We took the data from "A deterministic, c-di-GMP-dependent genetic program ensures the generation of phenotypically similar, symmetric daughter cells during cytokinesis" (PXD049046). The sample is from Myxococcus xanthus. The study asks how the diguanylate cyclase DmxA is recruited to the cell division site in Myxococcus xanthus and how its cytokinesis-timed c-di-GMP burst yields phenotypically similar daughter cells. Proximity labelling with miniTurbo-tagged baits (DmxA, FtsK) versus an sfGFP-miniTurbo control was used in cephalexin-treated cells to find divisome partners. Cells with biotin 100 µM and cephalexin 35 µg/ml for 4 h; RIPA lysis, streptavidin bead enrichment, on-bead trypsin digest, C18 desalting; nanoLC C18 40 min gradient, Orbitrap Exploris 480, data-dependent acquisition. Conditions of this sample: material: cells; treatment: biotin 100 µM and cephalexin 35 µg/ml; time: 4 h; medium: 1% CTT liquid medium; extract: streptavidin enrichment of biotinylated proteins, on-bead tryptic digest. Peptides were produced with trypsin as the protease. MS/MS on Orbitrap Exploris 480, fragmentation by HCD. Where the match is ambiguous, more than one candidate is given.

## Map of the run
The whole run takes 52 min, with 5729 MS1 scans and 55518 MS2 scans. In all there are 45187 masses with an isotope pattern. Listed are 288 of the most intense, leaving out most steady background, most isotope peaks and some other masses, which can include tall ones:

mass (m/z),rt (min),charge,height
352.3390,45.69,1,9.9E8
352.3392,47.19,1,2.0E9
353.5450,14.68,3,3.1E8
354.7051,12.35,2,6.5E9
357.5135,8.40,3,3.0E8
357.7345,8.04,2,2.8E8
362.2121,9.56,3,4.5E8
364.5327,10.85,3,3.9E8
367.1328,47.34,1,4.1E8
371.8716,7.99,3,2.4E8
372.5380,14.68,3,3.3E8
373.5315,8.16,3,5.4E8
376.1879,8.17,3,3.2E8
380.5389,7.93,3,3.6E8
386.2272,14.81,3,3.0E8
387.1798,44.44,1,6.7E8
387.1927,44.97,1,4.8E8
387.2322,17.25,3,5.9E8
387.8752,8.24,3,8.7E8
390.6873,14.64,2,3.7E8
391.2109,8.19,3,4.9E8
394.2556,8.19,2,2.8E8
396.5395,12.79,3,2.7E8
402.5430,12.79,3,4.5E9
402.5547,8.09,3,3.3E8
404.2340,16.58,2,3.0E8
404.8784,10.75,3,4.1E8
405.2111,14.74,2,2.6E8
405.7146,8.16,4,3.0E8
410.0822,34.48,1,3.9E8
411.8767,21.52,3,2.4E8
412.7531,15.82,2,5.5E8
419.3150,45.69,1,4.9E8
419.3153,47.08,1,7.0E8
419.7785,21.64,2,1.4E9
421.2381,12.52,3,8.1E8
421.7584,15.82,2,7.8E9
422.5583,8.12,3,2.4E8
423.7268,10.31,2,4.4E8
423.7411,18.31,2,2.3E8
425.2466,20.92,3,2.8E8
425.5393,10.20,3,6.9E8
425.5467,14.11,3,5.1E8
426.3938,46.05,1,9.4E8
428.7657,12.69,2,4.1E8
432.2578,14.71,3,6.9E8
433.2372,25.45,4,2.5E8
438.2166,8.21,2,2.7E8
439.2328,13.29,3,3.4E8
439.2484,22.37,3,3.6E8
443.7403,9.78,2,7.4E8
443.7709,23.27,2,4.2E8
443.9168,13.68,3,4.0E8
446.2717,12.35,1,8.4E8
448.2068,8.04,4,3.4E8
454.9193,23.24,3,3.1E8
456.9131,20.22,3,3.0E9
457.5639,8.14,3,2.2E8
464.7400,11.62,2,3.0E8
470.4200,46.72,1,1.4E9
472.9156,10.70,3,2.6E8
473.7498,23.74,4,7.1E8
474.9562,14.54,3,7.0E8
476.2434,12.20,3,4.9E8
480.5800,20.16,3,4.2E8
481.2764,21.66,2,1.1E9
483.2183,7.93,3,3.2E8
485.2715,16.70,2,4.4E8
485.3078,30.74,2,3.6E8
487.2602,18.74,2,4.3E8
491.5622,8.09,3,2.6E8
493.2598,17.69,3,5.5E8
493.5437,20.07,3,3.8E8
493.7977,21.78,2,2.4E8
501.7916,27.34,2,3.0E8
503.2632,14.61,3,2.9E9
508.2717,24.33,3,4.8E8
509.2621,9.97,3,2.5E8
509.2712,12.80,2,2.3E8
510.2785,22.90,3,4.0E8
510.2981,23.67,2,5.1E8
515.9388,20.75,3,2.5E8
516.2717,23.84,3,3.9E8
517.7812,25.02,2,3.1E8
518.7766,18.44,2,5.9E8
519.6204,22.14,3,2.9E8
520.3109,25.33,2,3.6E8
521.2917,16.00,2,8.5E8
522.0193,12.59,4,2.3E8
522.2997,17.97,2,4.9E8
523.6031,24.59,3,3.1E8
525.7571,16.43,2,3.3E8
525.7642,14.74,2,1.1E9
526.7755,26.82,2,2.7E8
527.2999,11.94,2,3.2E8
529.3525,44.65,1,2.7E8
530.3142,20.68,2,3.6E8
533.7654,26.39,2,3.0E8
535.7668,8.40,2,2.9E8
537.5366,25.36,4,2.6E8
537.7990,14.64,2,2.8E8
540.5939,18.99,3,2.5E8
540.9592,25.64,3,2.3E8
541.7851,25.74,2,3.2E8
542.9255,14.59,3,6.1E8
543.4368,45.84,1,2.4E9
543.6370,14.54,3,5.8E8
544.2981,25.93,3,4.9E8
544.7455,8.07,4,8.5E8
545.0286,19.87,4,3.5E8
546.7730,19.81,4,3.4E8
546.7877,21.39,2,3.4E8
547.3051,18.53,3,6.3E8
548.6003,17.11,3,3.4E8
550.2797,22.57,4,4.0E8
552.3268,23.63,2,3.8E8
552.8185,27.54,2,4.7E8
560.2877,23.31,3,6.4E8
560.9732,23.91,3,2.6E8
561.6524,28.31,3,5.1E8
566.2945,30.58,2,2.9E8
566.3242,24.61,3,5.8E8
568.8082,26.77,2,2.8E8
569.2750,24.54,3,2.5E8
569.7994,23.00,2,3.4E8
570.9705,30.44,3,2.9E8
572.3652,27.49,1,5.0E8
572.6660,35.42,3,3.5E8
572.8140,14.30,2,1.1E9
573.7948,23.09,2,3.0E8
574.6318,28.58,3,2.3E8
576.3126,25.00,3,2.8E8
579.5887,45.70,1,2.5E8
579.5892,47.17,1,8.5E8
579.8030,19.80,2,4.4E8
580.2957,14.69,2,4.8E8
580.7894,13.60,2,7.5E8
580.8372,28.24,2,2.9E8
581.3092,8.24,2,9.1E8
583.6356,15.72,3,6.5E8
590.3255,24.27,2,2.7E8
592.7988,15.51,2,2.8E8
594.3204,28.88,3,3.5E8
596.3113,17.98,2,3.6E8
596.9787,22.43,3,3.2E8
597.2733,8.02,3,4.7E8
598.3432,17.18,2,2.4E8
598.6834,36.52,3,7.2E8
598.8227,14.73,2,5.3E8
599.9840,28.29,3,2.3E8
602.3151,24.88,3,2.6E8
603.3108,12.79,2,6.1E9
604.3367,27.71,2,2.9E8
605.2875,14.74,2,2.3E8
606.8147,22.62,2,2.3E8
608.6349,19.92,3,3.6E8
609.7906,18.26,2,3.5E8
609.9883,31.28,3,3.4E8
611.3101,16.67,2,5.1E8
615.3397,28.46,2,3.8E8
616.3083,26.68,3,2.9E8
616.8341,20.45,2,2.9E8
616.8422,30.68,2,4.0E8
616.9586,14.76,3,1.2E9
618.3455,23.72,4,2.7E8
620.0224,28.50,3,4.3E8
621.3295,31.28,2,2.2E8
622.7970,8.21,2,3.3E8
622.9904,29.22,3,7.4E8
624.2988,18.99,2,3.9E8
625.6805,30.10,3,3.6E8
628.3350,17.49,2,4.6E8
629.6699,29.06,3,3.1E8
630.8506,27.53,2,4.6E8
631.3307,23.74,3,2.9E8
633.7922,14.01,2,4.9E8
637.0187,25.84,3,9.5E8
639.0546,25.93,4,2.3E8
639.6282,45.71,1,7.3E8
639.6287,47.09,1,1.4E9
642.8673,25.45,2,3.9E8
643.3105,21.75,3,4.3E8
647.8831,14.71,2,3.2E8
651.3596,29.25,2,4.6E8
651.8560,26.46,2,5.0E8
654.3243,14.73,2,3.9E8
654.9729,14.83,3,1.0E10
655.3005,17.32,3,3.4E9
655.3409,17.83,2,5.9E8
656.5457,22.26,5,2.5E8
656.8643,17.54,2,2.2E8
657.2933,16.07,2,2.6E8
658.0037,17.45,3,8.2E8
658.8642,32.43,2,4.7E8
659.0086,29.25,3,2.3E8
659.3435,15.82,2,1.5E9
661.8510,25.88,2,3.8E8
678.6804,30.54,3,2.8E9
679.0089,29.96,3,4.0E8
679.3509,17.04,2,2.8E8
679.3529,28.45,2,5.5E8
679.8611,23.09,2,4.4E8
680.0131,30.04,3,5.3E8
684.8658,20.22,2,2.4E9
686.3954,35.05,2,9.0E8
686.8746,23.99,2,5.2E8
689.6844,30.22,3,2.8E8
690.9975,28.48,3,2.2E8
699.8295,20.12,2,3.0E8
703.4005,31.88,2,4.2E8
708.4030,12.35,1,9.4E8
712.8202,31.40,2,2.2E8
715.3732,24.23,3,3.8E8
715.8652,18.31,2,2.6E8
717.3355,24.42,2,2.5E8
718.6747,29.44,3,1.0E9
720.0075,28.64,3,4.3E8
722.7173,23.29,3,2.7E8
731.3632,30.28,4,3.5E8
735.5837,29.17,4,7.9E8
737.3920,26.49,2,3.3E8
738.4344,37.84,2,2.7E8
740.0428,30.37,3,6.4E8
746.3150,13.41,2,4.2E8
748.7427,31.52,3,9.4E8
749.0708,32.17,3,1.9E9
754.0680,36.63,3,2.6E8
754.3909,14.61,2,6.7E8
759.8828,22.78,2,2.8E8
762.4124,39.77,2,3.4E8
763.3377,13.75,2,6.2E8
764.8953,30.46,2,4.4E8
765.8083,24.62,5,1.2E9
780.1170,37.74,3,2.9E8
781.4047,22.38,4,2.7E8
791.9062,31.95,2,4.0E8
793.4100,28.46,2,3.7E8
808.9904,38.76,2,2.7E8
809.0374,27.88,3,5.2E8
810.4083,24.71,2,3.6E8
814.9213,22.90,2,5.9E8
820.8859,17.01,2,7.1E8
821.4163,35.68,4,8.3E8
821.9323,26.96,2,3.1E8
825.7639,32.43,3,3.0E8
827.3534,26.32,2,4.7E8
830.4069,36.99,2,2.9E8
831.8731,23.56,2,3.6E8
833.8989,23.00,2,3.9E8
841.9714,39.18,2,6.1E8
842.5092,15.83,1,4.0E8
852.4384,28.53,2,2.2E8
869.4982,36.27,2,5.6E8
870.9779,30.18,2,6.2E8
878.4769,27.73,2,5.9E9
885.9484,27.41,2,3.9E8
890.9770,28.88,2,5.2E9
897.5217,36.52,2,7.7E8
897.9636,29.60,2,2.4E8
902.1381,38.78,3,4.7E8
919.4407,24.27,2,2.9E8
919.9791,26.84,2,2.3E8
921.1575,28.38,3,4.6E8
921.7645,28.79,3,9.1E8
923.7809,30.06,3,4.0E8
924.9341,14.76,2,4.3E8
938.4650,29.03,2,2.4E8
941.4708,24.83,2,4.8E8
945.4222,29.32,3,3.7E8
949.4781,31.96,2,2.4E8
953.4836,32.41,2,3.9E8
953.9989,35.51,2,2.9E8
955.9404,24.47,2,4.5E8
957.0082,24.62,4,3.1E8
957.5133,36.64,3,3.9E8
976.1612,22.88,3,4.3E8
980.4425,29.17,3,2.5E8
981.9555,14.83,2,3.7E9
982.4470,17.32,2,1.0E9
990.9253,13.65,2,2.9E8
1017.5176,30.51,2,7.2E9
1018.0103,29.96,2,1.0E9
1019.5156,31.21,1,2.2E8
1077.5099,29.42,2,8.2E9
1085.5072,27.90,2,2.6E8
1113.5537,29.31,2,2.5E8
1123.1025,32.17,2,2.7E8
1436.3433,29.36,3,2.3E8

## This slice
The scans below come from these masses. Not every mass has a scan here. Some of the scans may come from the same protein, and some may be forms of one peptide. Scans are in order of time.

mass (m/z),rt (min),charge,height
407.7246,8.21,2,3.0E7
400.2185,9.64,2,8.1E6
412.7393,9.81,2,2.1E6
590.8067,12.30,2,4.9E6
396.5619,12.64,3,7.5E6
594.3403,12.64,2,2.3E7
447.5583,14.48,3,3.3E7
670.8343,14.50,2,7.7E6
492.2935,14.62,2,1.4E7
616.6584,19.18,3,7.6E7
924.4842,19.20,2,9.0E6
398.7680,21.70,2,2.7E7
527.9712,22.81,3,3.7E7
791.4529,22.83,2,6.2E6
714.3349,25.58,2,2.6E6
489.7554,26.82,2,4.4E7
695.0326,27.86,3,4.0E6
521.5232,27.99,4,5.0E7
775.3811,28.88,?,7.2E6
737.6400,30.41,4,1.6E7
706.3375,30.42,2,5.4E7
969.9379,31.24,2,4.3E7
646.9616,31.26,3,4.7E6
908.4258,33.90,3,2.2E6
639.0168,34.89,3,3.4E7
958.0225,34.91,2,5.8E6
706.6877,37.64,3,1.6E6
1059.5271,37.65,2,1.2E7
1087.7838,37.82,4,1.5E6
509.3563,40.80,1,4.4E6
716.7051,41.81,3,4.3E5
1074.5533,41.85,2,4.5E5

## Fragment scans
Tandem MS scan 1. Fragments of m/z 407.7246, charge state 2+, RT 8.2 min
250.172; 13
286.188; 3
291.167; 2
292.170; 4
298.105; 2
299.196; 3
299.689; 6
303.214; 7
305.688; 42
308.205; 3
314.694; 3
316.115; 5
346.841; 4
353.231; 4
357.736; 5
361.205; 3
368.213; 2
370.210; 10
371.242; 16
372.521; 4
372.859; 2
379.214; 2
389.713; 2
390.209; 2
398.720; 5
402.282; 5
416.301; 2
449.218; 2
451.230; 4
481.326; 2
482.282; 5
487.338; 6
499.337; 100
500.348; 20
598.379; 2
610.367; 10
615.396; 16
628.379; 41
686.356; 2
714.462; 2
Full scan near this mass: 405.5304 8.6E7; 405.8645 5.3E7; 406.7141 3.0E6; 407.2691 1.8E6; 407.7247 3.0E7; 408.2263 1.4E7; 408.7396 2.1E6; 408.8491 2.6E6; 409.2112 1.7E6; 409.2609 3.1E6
Likeliest peptide: GEEPVRK, probability 99%
Source protein: Acetyl-coenzyme A synthetase (acsA, Q1D984)
Matched peaks:
250.172 y(4)++
286.188 y(2)-NH3+
298.105 b(3)-H2O+
303.214 y(2)+
305.688 y(5)-H2O++
314.694 y(5)++
316.115 b(3)+
353.231 internal PVR
370.210 y(6)-H2O++
379.214 y(6)++
398.720 precursor-H2O++
402.282 y(3)+
481.326 y(4)-H2O+
499.337 y(4)+
610.367 y(5)-H2O+
628.379 y(5)+

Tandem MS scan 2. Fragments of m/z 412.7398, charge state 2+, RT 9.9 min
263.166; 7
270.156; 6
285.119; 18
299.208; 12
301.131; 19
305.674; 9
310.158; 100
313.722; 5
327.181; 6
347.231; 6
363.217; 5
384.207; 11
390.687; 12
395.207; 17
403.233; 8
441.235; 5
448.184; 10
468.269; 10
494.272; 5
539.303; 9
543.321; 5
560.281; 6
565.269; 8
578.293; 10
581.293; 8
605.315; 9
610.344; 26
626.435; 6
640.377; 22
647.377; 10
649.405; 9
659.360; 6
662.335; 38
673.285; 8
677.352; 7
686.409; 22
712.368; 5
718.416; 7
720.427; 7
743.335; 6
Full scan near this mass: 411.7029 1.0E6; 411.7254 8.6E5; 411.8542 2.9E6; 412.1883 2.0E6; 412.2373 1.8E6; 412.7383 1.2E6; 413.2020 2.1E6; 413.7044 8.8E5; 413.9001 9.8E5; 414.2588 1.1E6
Likeliest peptide: TLAAHVGR, probability 90%
Source protein: Acetyl-coenzyme A synthetase (acsA, Q1D984)
Matched peaks:
270.156 y(5)++
305.674 y(6)++
468.269 y(4)+
494.272 b(5)+
539.303 y(5)+
610.344 y(6)+

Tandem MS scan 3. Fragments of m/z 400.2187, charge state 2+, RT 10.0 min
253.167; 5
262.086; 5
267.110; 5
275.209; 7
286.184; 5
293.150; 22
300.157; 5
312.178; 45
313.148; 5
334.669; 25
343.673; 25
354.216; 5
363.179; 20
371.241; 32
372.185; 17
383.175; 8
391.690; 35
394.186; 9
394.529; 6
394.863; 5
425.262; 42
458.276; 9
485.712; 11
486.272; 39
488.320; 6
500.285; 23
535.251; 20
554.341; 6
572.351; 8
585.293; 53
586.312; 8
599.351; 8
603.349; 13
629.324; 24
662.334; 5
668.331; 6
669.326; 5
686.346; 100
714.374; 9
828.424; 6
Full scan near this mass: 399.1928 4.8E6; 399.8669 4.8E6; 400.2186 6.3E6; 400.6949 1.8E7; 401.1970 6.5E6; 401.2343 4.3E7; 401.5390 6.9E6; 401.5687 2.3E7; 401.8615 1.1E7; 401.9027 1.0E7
Likeliest peptide: LGEEPVR, probability 98%
Source protein: Acetyl-coenzyme A synthetase (acsA, Q1D984)
Matched peaks:
300.157 b(3)+
334.669 y(6)-H2O++
343.673 y(6)++
354.216 y(3)-NH3+
371.241 y(3)+
500.285 y(4)+
629.324 y(5)+
668.331 y(6)-H2O+
669.326 y(6)-NH3+
686.346 y(6)+

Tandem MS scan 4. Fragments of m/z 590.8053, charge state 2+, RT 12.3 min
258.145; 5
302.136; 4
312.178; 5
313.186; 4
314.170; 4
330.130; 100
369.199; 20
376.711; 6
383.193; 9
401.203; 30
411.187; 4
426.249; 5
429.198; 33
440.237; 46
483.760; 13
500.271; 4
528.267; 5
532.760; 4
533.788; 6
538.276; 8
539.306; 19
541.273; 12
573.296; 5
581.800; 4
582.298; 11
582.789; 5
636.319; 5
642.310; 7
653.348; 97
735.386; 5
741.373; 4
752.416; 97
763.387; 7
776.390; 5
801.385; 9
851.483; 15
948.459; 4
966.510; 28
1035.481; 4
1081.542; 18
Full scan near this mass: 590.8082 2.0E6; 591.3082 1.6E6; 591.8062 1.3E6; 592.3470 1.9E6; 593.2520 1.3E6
Likeliest peptide: VDDVVNVAGHR, probability 99%
Source protein: Acetyl-coenzyme A synthetase (acsA, Q1D984)
Matched peaks:
302.136 a(3)+
312.178 y(2)+
313.186 internal VVN
314.170 internal DVV
330.130 b(3)+
369.199 y(3)+
376.711 y(7)++
401.203 a(4)+
411.187 b(4)-H2O+
426.249 y(8)++
429.198 b(4)+
440.237 y(4)+
483.760 y(9)++
500.271 a(5)+
528.267 b(5)+
532.760 y(10)-NH3++
539.306 y(5)+
541.273 y(10)++
581.800 precursor-H2O++
582.298 precursor-NH3++
636.319 y(6)-NH3+
642.310 b(6)+
653.348 y(6)+
735.386 y(7)-NH3+
741.373 b(7)+
752.416 y(7)+
851.483 y(8)+
966.510 y(9)+
1081.542 y(10)+

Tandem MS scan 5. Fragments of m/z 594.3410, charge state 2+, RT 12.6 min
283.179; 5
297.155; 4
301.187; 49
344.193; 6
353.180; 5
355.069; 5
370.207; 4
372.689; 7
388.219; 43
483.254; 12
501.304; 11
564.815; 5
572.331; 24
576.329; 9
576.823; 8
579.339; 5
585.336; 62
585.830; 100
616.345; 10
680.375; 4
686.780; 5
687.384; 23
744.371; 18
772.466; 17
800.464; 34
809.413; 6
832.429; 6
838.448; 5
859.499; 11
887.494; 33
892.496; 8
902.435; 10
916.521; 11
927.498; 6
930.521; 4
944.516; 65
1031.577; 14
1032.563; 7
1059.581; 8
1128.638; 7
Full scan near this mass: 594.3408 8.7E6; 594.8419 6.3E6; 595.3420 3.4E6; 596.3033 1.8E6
Likeliest peptide: RTGSTLALSGPK, probability 99%
Source protein: Acetyl-coenzyme A synthetase (acsA, Q1D984)
Matched peaks:
283.179 y(3)-H2O+
301.187 y(3)+
344.193 b(7)++
370.207 y(4)-H2O+
388.219 y(4)+
501.304 y(5)+
585.336 precursor-H2O++
585.830 precursor-NH3++
616.345 b(6)+
687.384 b(7)+
772.466 a(8)+
800.464 b(8)+
859.499 a(9)+
887.494 b(9)+
916.521 a(10)+
927.498 b(10)-NH3+
930.521 y(10)+
944.516 b(10)+
1031.577 y(11)+

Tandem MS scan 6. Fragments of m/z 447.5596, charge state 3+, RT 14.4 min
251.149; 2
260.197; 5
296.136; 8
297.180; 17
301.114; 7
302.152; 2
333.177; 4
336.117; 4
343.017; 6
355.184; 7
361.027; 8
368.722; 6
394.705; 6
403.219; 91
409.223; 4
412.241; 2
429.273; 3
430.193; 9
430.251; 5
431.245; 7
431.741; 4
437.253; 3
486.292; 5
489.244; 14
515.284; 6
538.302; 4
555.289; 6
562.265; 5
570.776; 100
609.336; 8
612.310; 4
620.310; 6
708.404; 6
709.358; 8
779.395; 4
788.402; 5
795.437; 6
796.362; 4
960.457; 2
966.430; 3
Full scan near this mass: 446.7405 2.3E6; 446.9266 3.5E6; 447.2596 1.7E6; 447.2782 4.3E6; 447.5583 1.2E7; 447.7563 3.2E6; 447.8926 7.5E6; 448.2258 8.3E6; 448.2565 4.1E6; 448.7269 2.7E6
Likeliest peptide: TVYGDPDRYVR, probability 99%
Source protein: Acetyl-coenzyme A synthetase (acsA, Q1D984)
Matched peaks:
297.180 y(4)++
336.117 internal YGD
394.705 y(6)-NH3++
403.219 y(6)++
437.253 y(3)+
489.244 y(8)++
562.265 y(9)-NH3++
570.776 y(9)++
620.310 y(10)++
788.402 y(6)-NH3+
960.457 y(8)-NH3+
Likely interfering peptide: VSVATVYR (2+), giving y(4)+ 538.302, y(5)+ 609.336, y(6)+ 708.404, y(7)+ 795.437

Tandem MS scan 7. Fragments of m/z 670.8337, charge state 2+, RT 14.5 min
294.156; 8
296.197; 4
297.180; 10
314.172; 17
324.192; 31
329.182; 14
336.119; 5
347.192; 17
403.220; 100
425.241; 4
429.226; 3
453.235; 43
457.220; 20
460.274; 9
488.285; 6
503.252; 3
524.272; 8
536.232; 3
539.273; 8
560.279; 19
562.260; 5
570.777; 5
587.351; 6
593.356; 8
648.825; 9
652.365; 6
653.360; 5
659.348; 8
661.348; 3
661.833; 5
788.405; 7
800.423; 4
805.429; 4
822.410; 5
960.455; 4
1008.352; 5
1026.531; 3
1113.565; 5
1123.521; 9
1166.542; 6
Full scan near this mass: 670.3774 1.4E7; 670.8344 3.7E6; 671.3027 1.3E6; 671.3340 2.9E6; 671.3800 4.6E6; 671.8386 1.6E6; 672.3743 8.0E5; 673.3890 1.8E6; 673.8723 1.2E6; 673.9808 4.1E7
Likeliest peptide: TVYGDPDRYVR, probability 90%
Source protein: Acetyl-coenzyme A synthetase (acsA, Q1D984)
Matched peaks:
336.119 internal YGD
403.220 y(6)++
536.232 b(5)+
562.260 y(9)-NH3++
570.777 y(9)++
593.356 y(4)+
661.833 precursor-H2O++
788.405 y(6)-NH3+
805.429 y(6)+
960.455 y(8)-NH3+
1123.521 y(9)-NH3+
1166.542 b(10)+

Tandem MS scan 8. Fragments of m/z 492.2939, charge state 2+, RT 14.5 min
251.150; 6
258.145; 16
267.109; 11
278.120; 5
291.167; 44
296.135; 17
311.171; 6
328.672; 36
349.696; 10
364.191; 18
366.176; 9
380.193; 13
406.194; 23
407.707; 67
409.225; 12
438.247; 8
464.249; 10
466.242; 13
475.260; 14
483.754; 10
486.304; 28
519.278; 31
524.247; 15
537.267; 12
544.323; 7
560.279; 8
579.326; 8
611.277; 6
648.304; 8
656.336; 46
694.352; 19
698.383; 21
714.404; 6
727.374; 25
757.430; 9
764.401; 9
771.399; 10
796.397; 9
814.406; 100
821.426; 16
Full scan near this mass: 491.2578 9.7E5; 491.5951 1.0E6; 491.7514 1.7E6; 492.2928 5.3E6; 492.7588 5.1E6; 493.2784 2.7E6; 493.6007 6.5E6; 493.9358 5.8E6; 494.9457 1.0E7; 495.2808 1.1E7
Likeliest peptide: unassigned

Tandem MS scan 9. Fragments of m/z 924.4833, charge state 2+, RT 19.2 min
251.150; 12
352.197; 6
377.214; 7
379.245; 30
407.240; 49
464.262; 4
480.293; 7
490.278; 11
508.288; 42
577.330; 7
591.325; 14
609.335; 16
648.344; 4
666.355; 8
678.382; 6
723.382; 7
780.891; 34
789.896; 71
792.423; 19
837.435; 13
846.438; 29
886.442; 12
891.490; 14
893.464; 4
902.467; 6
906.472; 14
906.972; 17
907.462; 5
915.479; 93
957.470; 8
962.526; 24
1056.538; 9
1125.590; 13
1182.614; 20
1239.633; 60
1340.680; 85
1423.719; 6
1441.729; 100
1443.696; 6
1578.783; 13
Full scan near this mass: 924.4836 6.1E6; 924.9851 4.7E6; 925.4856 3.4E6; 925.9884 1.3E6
Likeliest peptide: GVLHTTGGYAVNTSLTTR, probability 99%
Source protein: Acetyl-coenzyme A synthetase (acsA, Q1D984)
Matched peaks:
251.150 internal LH
352.197 internal LHT
377.214 y(3)+
379.245 a(4)+
407.240 b(4)+
480.293 a(5)+
490.278 b(5)-H2O+
508.288 b(5)+
577.330 y(5)+
591.325 b(6)-H2O+
609.335 b(6)+
648.344 b(7)-H2O+
666.355 b(7)+
678.382 y(6)+
723.382 b(8)+
780.891 y(15)-H2O++
789.896 y(15)++
792.423 y(7)+
837.435 b(17)++
846.438 y(16)++
886.442 b(9)+
891.490 y(8)+
915.479 precursor-H2O++
957.470 b(10)+
962.526 y(9)+
1056.538 b(11)+
1125.590 y(10)+
1182.614 y(11)+
1239.633 y(12)+
1340.680 y(13)+
1423.719 y(14)-H2O+
1441.729 y(14)+
1578.783 y(15)+

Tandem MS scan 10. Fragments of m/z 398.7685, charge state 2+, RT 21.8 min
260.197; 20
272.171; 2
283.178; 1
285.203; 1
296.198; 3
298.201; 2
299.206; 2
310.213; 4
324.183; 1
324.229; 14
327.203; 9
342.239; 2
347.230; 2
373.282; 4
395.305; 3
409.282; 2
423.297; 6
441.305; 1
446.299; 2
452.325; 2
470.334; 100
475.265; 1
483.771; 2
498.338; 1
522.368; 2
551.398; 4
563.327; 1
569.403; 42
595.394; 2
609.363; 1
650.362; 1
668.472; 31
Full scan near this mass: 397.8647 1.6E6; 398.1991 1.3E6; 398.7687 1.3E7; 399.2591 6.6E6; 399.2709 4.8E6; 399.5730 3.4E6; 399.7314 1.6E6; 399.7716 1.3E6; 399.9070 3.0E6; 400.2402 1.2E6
Likeliest peptide: GAVVPLLK, probability 99%
Source protein: Acetyl-coenzyme A synthetase (acsA, Q1D984)
Matched peaks:
260.197 y(2)+
285.203 y(5)++
296.198 internal VVP
299.206 a(4)+
310.213 internal VPL
324.229 internal PLL
327.203 b(4)+
373.282 y(3)+
409.282 internal VVPL
423.297 internal VPLL
452.325 y(4)-H2O+
470.334 y(4)+
569.403 y(5)+
668.472 y(6)+
Likely interfering peptide: FKAQIYVLSK (3+), giving y(3)+ 347.230, y(4)+ 446.299, b(4)+ 475.265, y(5)+ 609.363

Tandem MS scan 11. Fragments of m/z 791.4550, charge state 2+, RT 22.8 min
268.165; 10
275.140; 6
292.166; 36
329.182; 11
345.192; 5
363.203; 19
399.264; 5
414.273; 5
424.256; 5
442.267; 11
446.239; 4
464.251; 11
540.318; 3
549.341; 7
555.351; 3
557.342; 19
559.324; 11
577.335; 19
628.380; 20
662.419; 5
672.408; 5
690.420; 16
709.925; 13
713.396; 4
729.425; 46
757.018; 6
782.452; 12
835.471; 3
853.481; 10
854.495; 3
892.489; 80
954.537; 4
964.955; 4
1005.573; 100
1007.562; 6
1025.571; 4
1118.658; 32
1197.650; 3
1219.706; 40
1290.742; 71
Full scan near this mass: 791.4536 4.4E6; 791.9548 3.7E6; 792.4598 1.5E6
Likeliest peptide: YKATILYTAPTAIR, probability 99%
Source protein: Acetyl-coenzyme A synthetase (acsA, Q1D984)
Matched peaks:
275.140 b(2)-NH3+
292.166 b(2)+
345.192 b(3)-H2O+
363.203 b(3)+
414.273 internal KATI
446.239 b(4)-H2O+
464.251 b(4)+
540.318 y(5)-NH3+
549.341 a(5)+
557.342 y(5)+
559.324 b(5)-H2O+
577.335 b(5)+
628.380 y(6)+
672.408 b(6)-H2O+
690.420 b(6)+
709.925 y(13)++
729.425 y(7)+
782.452 precursor-H2O++
835.471 b(7)-H2O+
853.481 b(7)+
892.489 y(8)+
954.537 b(8)+
1005.573 y(9)+
1007.562 b(9)-H2O+
1025.571 b(9)+
1118.658 y(10)+
1219.706 y(11)+
1290.742 y(12)+

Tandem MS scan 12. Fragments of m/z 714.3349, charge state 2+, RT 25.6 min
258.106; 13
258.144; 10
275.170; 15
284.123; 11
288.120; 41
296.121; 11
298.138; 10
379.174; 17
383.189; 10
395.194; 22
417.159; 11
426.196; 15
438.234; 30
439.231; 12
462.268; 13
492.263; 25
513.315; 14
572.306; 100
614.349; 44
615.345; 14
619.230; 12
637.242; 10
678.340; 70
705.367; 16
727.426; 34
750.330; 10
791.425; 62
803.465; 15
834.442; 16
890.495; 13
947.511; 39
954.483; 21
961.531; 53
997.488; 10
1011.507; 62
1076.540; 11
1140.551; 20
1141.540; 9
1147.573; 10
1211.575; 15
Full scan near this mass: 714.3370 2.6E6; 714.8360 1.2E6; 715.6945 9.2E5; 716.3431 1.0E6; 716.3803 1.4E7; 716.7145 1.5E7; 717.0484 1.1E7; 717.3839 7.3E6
Likeliest peptide: TDAEGYIWLM[Oxidation]GR, probability 99%
Source protein: Acetyl-coenzyme A synthetase (acsA, Q1D984)
Matched peaks:
258.106 internal AEG
288.120 b(3)+
379.174 y(3)+
417.159 b(4)+
492.263 y(4)+
619.230 b(6)-H2O+
637.242 b(6)+
678.340 y(5)+
727.426 y(6)-CH4SO+
750.330 b(7)+
791.425 y(6)+
947.511 y(8)-CH4SO+
954.483 y(7)+
1011.507 y(8)+
1140.551 y(9)+
1211.575 y(10)+

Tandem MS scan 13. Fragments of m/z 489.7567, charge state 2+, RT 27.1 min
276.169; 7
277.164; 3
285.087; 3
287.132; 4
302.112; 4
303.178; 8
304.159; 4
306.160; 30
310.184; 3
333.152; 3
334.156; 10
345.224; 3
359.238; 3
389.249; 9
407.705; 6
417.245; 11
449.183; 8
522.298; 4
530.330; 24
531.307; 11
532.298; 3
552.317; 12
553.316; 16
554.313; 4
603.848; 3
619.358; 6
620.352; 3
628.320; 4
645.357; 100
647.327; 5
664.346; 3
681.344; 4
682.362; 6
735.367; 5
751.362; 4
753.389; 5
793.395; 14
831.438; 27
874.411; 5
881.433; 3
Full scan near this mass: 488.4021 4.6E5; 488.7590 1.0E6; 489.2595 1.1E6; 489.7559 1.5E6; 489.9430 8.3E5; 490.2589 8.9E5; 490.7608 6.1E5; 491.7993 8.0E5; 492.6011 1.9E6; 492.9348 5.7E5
Likeliest peptide: FWDIIER, probability 99%
Source protein: Acetyl-coenzyme A synthetase (acsA, Q1D984)
Matched peaks:
287.132 y(2)-NH3+
302.112 internal WD
304.159 y(2)+
306.160 a(2)+
334.156 b(2)+
407.705 y(6)-NH3++
417.245 y(3)+
449.183 b(3)+
530.330 y(4)+
645.357 y(5)+
831.438 y(6)+

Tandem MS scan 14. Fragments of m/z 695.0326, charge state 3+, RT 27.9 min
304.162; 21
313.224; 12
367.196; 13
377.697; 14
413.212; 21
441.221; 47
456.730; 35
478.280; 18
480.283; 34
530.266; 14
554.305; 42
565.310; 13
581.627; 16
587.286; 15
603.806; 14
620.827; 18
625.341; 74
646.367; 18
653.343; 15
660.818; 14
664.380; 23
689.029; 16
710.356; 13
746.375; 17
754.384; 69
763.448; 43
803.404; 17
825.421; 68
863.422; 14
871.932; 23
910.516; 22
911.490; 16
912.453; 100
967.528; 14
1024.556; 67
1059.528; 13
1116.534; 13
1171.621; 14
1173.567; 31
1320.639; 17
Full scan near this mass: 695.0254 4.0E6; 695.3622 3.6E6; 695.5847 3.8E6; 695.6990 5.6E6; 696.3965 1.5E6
Likeliest peptide: IGAVHSVVFGGFSAEALHER, probability 90%
Source protein: Acetyl-coenzyme A synthetase (acsA, Q1D984)
Matched peaks:
304.162 y(2)+
377.697 y(6)++
413.212 y(7)++
441.221 y(3)+
456.730 y(8)++
478.280 b(5)+
530.266 y(9)++
554.305 y(4)+
565.310 b(6)+
587.286 y(11)++
620.827 b(13)-H2O++
625.341 y(5)+
646.367 b(7)-H2O+
660.818 y(12)++
664.380 b(7)+
689.029 precursor-H2O+++
710.356 y(13)++
754.384 y(6)+
763.448 b(8)+
803.404 y(15)++
825.421 y(7)+
863.422 y(16)-NH3++
871.932 y(16)++
910.516 b(9)+
912.453 y(8)+
967.528 b(10)+
1024.556 b(11)+
1059.528 y(9)+
1116.534 y(10)+
1171.621 b(12)+
1173.567 y(11)+
1320.639 y(12)+

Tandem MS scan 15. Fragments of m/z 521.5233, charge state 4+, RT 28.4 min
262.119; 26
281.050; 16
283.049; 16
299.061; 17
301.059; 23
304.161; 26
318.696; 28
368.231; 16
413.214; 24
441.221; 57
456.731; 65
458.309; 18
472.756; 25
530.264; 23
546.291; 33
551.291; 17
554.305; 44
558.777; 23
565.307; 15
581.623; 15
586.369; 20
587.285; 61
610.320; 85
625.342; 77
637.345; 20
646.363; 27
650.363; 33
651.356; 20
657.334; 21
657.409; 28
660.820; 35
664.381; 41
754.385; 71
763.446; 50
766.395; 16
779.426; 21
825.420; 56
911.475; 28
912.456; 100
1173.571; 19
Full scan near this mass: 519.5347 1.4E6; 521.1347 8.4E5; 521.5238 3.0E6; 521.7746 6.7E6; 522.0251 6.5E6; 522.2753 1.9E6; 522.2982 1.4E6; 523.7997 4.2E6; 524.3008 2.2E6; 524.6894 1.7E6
Same neutral mass as scan 14, in a different charge state. Recurring here: that scan's y(7)+, y(7)++, y(8)+, y(8)++, y(9)++, y(11)+, y(11)++ and y(12)++.
Likeliest peptide: IGAVHSVVFGGFSAEALHER, probability 99%
Source protein: Acetyl-coenzyme A synthetase (acsA, Q1D984)
Matched peaks:
262.119 internal FGG
304.161 y(2)+
413.214 y(7)++
441.221 y(3)+
456.731 y(8)++
530.264 y(9)++
554.305 y(4)+
558.777 y(10)++
565.307 b(6)+
581.623 y(16)+++
587.285 y(11)++
625.342 y(5)+
646.363 b(7)-H2O+
657.334 y(19)+++
660.820 y(12)++
664.381 b(7)+
754.385 y(6)+
763.446 b(8)+
825.420 y(7)+
912.456 y(8)+
1173.571 y(11)+

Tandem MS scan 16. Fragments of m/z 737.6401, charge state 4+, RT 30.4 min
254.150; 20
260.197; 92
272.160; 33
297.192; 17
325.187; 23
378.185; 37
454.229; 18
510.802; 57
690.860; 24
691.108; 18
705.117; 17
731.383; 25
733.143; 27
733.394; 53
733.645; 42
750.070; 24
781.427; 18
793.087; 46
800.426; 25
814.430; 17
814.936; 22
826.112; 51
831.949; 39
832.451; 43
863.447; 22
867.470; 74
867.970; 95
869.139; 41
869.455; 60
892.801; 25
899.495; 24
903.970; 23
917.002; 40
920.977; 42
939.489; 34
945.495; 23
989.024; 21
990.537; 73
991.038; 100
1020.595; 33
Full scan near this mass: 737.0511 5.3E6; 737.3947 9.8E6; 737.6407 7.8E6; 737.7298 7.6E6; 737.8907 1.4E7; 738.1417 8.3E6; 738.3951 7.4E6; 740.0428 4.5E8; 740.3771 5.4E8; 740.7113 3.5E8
Likeliest peptide: LGTAEVESALVAHETVAEAAVVGRPDDLK, probability 90%
Source protein: Acetyl-coenzyme A synthetase (acsA, Q1D984)
Matched peaks:
254.150 b(3)-H2O+
260.197 y(2)+
272.160 b(3)+
325.187 b(4)-H2O+
454.229 b(5)-H2O+
733.143 precursor-H2O++++
733.394 precursor-H2O++++ isotope
733.645 precursor-H2O++++ 2nd isotope
750.070 y(22)+++
793.087 y(23)+++
800.426 y(7)+
826.112 y(24)+++
892.801 y(26)+++
899.495 y(8)+
903.970 y(17)++
939.489 y(18)++
945.495 y(28)+++
989.024 y(19)++

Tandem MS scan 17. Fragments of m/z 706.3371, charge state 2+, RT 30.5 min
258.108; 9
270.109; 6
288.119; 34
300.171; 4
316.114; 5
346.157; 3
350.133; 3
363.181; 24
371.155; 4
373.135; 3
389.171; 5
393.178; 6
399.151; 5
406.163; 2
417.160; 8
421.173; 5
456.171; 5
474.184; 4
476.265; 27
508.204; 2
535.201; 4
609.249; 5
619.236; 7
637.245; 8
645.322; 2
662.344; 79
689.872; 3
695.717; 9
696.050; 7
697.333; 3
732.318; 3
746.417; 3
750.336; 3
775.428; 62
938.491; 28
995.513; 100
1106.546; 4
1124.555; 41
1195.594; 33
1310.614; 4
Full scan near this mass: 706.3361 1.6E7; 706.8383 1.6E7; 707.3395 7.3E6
Compared with scan 12, this peptide measures about 16.00 Da lighter. The peaks in common include scan 12's b(3)+, b(4)+, b(6)+ and b(7)+. Moved by the same mass: scan 12's y(3)+ to 363.181, y(4)+ to 476.265, y(5)+ to 662.344, y(6)+ to 775.428, y(7)+ to 938.491.
Likeliest peptide: TDAEGYIWLMGR, probability 99%
Source protein: Acetyl-coenzyme A synthetase (acsA, Q1D984)
Matched peaks:
258.108 internal AEG
270.109 b(3)-H2O+
288.119 b(3)+
300.171 internal IW
316.114 internal DAE
346.157 y(3)-NH3+
350.133 internal EGY
363.181 y(3)+
373.135 internal DAEG
399.151 b(4)-H2O+
417.160 b(4)+
421.173 internal AEGY
456.171 b(5)-H2O+
474.184 b(5)+
476.265 y(4)+
609.249 a(6)+
619.236 b(6)-H2O+
637.245 b(6)+
645.322 y(5)-NH3+
662.344 y(5)+
697.333 precursor-H2O++
732.318 b(7)-H2O+
750.336 b(7)+
775.428 y(6)+
938.491 y(7)+
995.513 y(8)+
1106.546 y(9)-H2O+
1124.555 y(9)+
1195.594 y(10)+
1310.614 y(11)+

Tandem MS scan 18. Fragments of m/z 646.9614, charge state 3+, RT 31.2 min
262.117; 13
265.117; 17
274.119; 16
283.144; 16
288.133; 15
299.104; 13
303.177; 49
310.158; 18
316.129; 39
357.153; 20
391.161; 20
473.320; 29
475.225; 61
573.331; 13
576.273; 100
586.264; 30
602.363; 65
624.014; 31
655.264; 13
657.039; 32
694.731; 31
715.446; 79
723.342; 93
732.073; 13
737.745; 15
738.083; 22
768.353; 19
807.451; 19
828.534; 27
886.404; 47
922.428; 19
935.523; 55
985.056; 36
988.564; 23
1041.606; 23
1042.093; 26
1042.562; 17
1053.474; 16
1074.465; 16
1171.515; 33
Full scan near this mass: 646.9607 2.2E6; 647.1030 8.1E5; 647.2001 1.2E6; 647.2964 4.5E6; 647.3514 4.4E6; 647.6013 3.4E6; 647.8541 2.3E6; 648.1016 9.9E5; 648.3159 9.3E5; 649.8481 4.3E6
Likeliest peptide: TYFNELPGMYFTGDGAR, probability 99%
Source protein: Acetyl-coenzyme A synthetase (acsA, Q1D984)
Matched peaks:
262.117 internal FN
265.117 b(2)+
303.177 y(3)+
391.161 internal FNE
475.225 y(5)+
576.273 y(6)+
586.264 y(11)++
655.264 b(5)+
723.342 y(7)+
768.353 b(6)+
886.404 y(8)+
922.428 b(8)+
1053.474 b(9)+
1074.465 y(10)+
1171.515 y(11)+
Likely interfering peptide: TSWELVGIRPTQAGTC[Carbamidomethyl]IIEAVKR (4+), giving y(4)+ 473.320, y(5)+ 602.363, y(6)+ 715.446, y(7)+ 828.534, y(8)+ 988.564, b(9)+ 1042.562

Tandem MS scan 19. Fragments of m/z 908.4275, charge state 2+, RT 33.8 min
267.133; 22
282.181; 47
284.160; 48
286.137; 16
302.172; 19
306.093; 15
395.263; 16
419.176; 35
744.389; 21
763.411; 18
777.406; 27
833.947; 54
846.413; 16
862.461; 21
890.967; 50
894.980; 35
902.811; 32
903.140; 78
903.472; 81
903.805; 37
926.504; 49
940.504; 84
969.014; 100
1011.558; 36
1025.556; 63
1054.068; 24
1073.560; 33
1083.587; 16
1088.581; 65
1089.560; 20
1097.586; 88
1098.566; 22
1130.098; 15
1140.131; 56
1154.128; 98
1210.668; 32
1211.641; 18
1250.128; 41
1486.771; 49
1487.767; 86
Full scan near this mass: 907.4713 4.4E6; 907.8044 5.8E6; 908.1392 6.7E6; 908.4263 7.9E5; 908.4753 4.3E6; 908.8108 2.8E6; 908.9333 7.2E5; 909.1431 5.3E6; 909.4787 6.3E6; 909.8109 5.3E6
Likeliest peptide: unidentified

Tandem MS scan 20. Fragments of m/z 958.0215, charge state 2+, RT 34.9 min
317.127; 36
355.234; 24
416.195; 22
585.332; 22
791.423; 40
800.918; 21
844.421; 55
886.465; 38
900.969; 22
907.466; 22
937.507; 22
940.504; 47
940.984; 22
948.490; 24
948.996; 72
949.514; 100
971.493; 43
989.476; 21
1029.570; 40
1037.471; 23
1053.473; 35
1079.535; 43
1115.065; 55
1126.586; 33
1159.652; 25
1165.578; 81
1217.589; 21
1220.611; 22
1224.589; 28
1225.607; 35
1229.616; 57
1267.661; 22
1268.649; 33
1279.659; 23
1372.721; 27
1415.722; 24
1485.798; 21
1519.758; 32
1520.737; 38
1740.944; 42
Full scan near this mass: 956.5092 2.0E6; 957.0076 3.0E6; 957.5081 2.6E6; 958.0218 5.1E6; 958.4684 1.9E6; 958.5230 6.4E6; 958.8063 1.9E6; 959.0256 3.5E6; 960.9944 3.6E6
Likeliest peptide: GQGGLLFVTRPWPSMLR, probability 60%
Source protein: Acetyl-coenzyme A synthetase (acsA, Q1D984), if the peptide is right
Matched peaks:
886.465 y(7)+
949.514 precursor-NH3++
1029.570 b(10)+
1126.586 y(9)-NH3+
1372.721 y(11)-NH3+
1485.798 y(12)-NH3+
1740.944 b(16)+

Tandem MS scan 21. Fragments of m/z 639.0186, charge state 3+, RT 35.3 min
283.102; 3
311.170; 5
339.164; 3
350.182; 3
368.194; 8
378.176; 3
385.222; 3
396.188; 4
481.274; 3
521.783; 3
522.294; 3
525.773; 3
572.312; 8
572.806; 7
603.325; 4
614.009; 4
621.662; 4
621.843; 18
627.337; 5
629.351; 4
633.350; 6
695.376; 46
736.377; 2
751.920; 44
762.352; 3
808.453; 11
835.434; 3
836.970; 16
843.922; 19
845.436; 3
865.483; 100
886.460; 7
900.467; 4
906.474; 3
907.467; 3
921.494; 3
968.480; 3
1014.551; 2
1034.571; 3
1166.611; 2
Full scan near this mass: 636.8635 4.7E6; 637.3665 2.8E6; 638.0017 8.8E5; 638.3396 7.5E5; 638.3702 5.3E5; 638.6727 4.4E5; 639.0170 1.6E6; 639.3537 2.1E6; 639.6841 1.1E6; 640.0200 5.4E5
Likeliest peptide: GQGGLLFVTRPWPSMLR, probability 99%
Source protein: Acetyl-coenzyme A synthetase (acsA, Q1D984)
Matched peaks:
283.102 b(4)-NH3+
396.188 b(5)-NH3+
521.783 y(8)++
572.312 y(9)++
603.325 y(5)+
621.843 y(10)++
633.350 precursor-NH3+++
695.376 y(11)++
751.920 y(12)++
808.453 y(13)++
836.970 y(14)++
865.483 y(15)++
886.460 y(7)+

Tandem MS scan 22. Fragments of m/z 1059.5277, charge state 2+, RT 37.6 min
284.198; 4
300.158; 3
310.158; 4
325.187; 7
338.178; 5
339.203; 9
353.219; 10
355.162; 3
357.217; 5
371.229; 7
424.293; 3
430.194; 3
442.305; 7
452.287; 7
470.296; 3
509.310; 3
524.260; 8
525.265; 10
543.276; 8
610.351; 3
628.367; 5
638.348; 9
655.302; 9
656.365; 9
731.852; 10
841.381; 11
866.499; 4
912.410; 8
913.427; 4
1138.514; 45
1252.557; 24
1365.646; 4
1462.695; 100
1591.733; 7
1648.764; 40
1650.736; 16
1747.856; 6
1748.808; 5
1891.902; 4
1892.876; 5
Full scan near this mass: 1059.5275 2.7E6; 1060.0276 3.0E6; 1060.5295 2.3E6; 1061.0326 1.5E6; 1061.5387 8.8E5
Likeliest peptide: LLGSVGEPINPEAWMWYR, probability 99%
Source protein: Acetyl-coenzyme A synthetase (acsA, Q1D984)
Matched peaks:
284.198 b(3)+
325.187 internal PIN
338.178 y(2)+
353.219 b(4)-H2O+
371.229 b(4)+
442.305 a(5)+
452.287 b(5)-H2O+
470.296 b(5)+
509.310 b(6)-H2O+
524.260 y(3)+
628.367 a(7)+
638.348 b(7)-H2O+
655.302 y(4)+
656.365 b(7)+
731.852 y(11)++
841.381 y(5)+
866.499 b(9)+
912.410 y(6)+
1138.514 y(8)+
1252.557 y(9)+
1365.646 y(10)+
1462.695 y(11)+
1591.733 y(12)+
1648.764 y(13)+
1891.902 y(16)+

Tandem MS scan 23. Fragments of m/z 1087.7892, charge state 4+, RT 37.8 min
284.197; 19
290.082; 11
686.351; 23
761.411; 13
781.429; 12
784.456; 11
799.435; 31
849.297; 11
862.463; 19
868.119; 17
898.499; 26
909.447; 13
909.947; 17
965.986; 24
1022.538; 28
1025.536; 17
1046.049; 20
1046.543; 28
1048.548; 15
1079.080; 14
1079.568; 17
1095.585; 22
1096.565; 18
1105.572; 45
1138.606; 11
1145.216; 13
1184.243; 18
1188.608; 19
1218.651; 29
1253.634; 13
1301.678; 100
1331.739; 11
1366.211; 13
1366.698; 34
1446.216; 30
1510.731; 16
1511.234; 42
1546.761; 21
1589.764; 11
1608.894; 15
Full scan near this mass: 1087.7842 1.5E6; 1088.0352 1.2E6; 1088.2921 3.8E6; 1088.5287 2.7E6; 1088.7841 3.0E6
Likeliest peptide: LVAWDTLVSGQSAEC[Carbamidomethyl]EPEWVESEHPLFILYTSGSTGKPK, probability 90%
Source protein: Acetyl-coenzyme A synthetase (acsA, Q1D984)
Matched peaks:
284.197 b(3)+
290.082 internal EC[Carbamidomethyl]
686.351 b(6)+
761.411 y(8)+
781.429 b(7)-H2O+
799.435 b(7)+
862.463 y(9)+
868.119 y(23)+++
898.499 b(8)+
1025.536 y(10)+
1046.049 y(19)++
1046.543 y(19)++ isotope
1095.585 y(20)++
1138.606 y(11)+
1188.608 y(21)++
1301.678 y(23)++
1366.211 y(24)++
1446.216 y(25)++
1510.731 y(26)++
1511.234 y(26)++ isotope
1589.764 y(28)++
1608.894 y(15)+

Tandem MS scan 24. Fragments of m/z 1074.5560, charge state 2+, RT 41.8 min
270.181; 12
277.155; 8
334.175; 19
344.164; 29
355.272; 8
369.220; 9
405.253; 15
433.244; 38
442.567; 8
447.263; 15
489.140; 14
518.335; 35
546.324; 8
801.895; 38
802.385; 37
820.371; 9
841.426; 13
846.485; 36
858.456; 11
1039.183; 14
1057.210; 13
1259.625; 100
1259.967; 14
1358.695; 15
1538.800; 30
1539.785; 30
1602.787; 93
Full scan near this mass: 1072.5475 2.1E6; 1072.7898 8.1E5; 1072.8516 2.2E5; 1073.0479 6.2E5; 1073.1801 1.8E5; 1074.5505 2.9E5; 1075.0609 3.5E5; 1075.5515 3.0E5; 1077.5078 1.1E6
Likeliest peptide: VGIYLPM[Oxidation]VPEAAVAMLAC[Carbamidomethyl]AR, probability 90%
Source protein: Acetyl-coenzyme A synthetase (acsA, Q1D984)
Matched peaks:
270.181 b(3)+
277.155 internal IY
334.175 internal GIY
344.164 internal PM[Oxidation]V
405.253 a(4)+
433.244 b(4)+
447.263 internal GIYL
518.335 a(5)+
546.324 b(5)+
801.895 y(15)++
1259.625 y(12)+
1358.695 y(13)+
1602.787 y(15)+

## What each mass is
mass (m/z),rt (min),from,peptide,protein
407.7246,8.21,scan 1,GEEPVRK,acsA
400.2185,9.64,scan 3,LGEEPVR,acsA
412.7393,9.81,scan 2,TLAAHVGR,acsA
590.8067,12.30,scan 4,VDDVVNVAGHR,acsA
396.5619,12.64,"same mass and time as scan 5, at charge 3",RTGSTLALSGPK,acsA
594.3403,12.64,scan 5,RTGSTLALSGPK,acsA
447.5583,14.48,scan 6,TVYGDPDRYVR,acsA
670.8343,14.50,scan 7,TVYGDPDRYVR,acsA
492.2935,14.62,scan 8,not assigned,-
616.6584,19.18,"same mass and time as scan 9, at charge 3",GVLHTTGGYAVNTSLTTR,acsA
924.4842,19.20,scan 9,GVLHTTGGYAVNTSLTTR,acsA
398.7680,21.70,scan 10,GAVVPLLK,acsA
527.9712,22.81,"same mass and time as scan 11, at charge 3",YKATILYTAPTAIR,acsA
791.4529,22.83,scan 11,YKATILYTAPTAIR,acsA
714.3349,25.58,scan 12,TDAEGYIWLM[Oxidation]GR,acsA
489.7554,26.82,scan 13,FWDIIER,acsA
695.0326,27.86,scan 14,IGAVHSVVFGGFSAEALHER,acsA
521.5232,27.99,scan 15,IGAVHSVVFGGFSAEALHER,acsA
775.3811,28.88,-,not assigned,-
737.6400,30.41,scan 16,LGTAEVESALVAHETVAEAAVVGRPDDLK,acsA
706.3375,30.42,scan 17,TDAEGYIWLMGR,acsA
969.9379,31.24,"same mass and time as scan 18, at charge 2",TYFNELPGMYFTGDGAR,acsA
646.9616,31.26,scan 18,TYFNELPGMYFTGDGAR,acsA
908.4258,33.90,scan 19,not assigned,-
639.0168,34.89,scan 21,GQGGLLFVTRPWPSMLR,acsA
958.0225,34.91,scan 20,GQGGLLFVTRPWPSMLR (uncertain),"acsA, if the peptide is right"
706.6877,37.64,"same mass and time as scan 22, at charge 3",LLGSVGEPINPEAWMWYR,acsA
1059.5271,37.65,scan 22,LLGSVGEPINPEAWMWYR,acsA
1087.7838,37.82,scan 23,LVAWDTLVSGQSAEC[Carbamidomethyl]EPEWVESEHPLFILYTSGSTGKPK,acsA
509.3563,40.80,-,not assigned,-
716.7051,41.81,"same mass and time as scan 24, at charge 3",VGIYLPM[Oxidation]VPEAAVAMLAC[Carbamidomethyl]AR,acsA
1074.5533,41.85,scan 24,VGIYLPM[Oxidation]VPEAAVAMLAC[Carbamidomethyl]AR,acsA

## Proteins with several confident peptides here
- Scans 1, 2, 3, 4, 5, 6, 7, 9, 10, 11, 12, 13, 14, 15, 16, 17, 18, 21, 22, 23 and 24: 18 peptides of Acetyl-coenzyme A synthetase (acsA, Q1D984). These scans cover residues 150-189, 208-215, 235-303, 355-375, 380-387, 395-412, 472-568 and 591-598 of its 658 residues. Scan 20 may belong here too.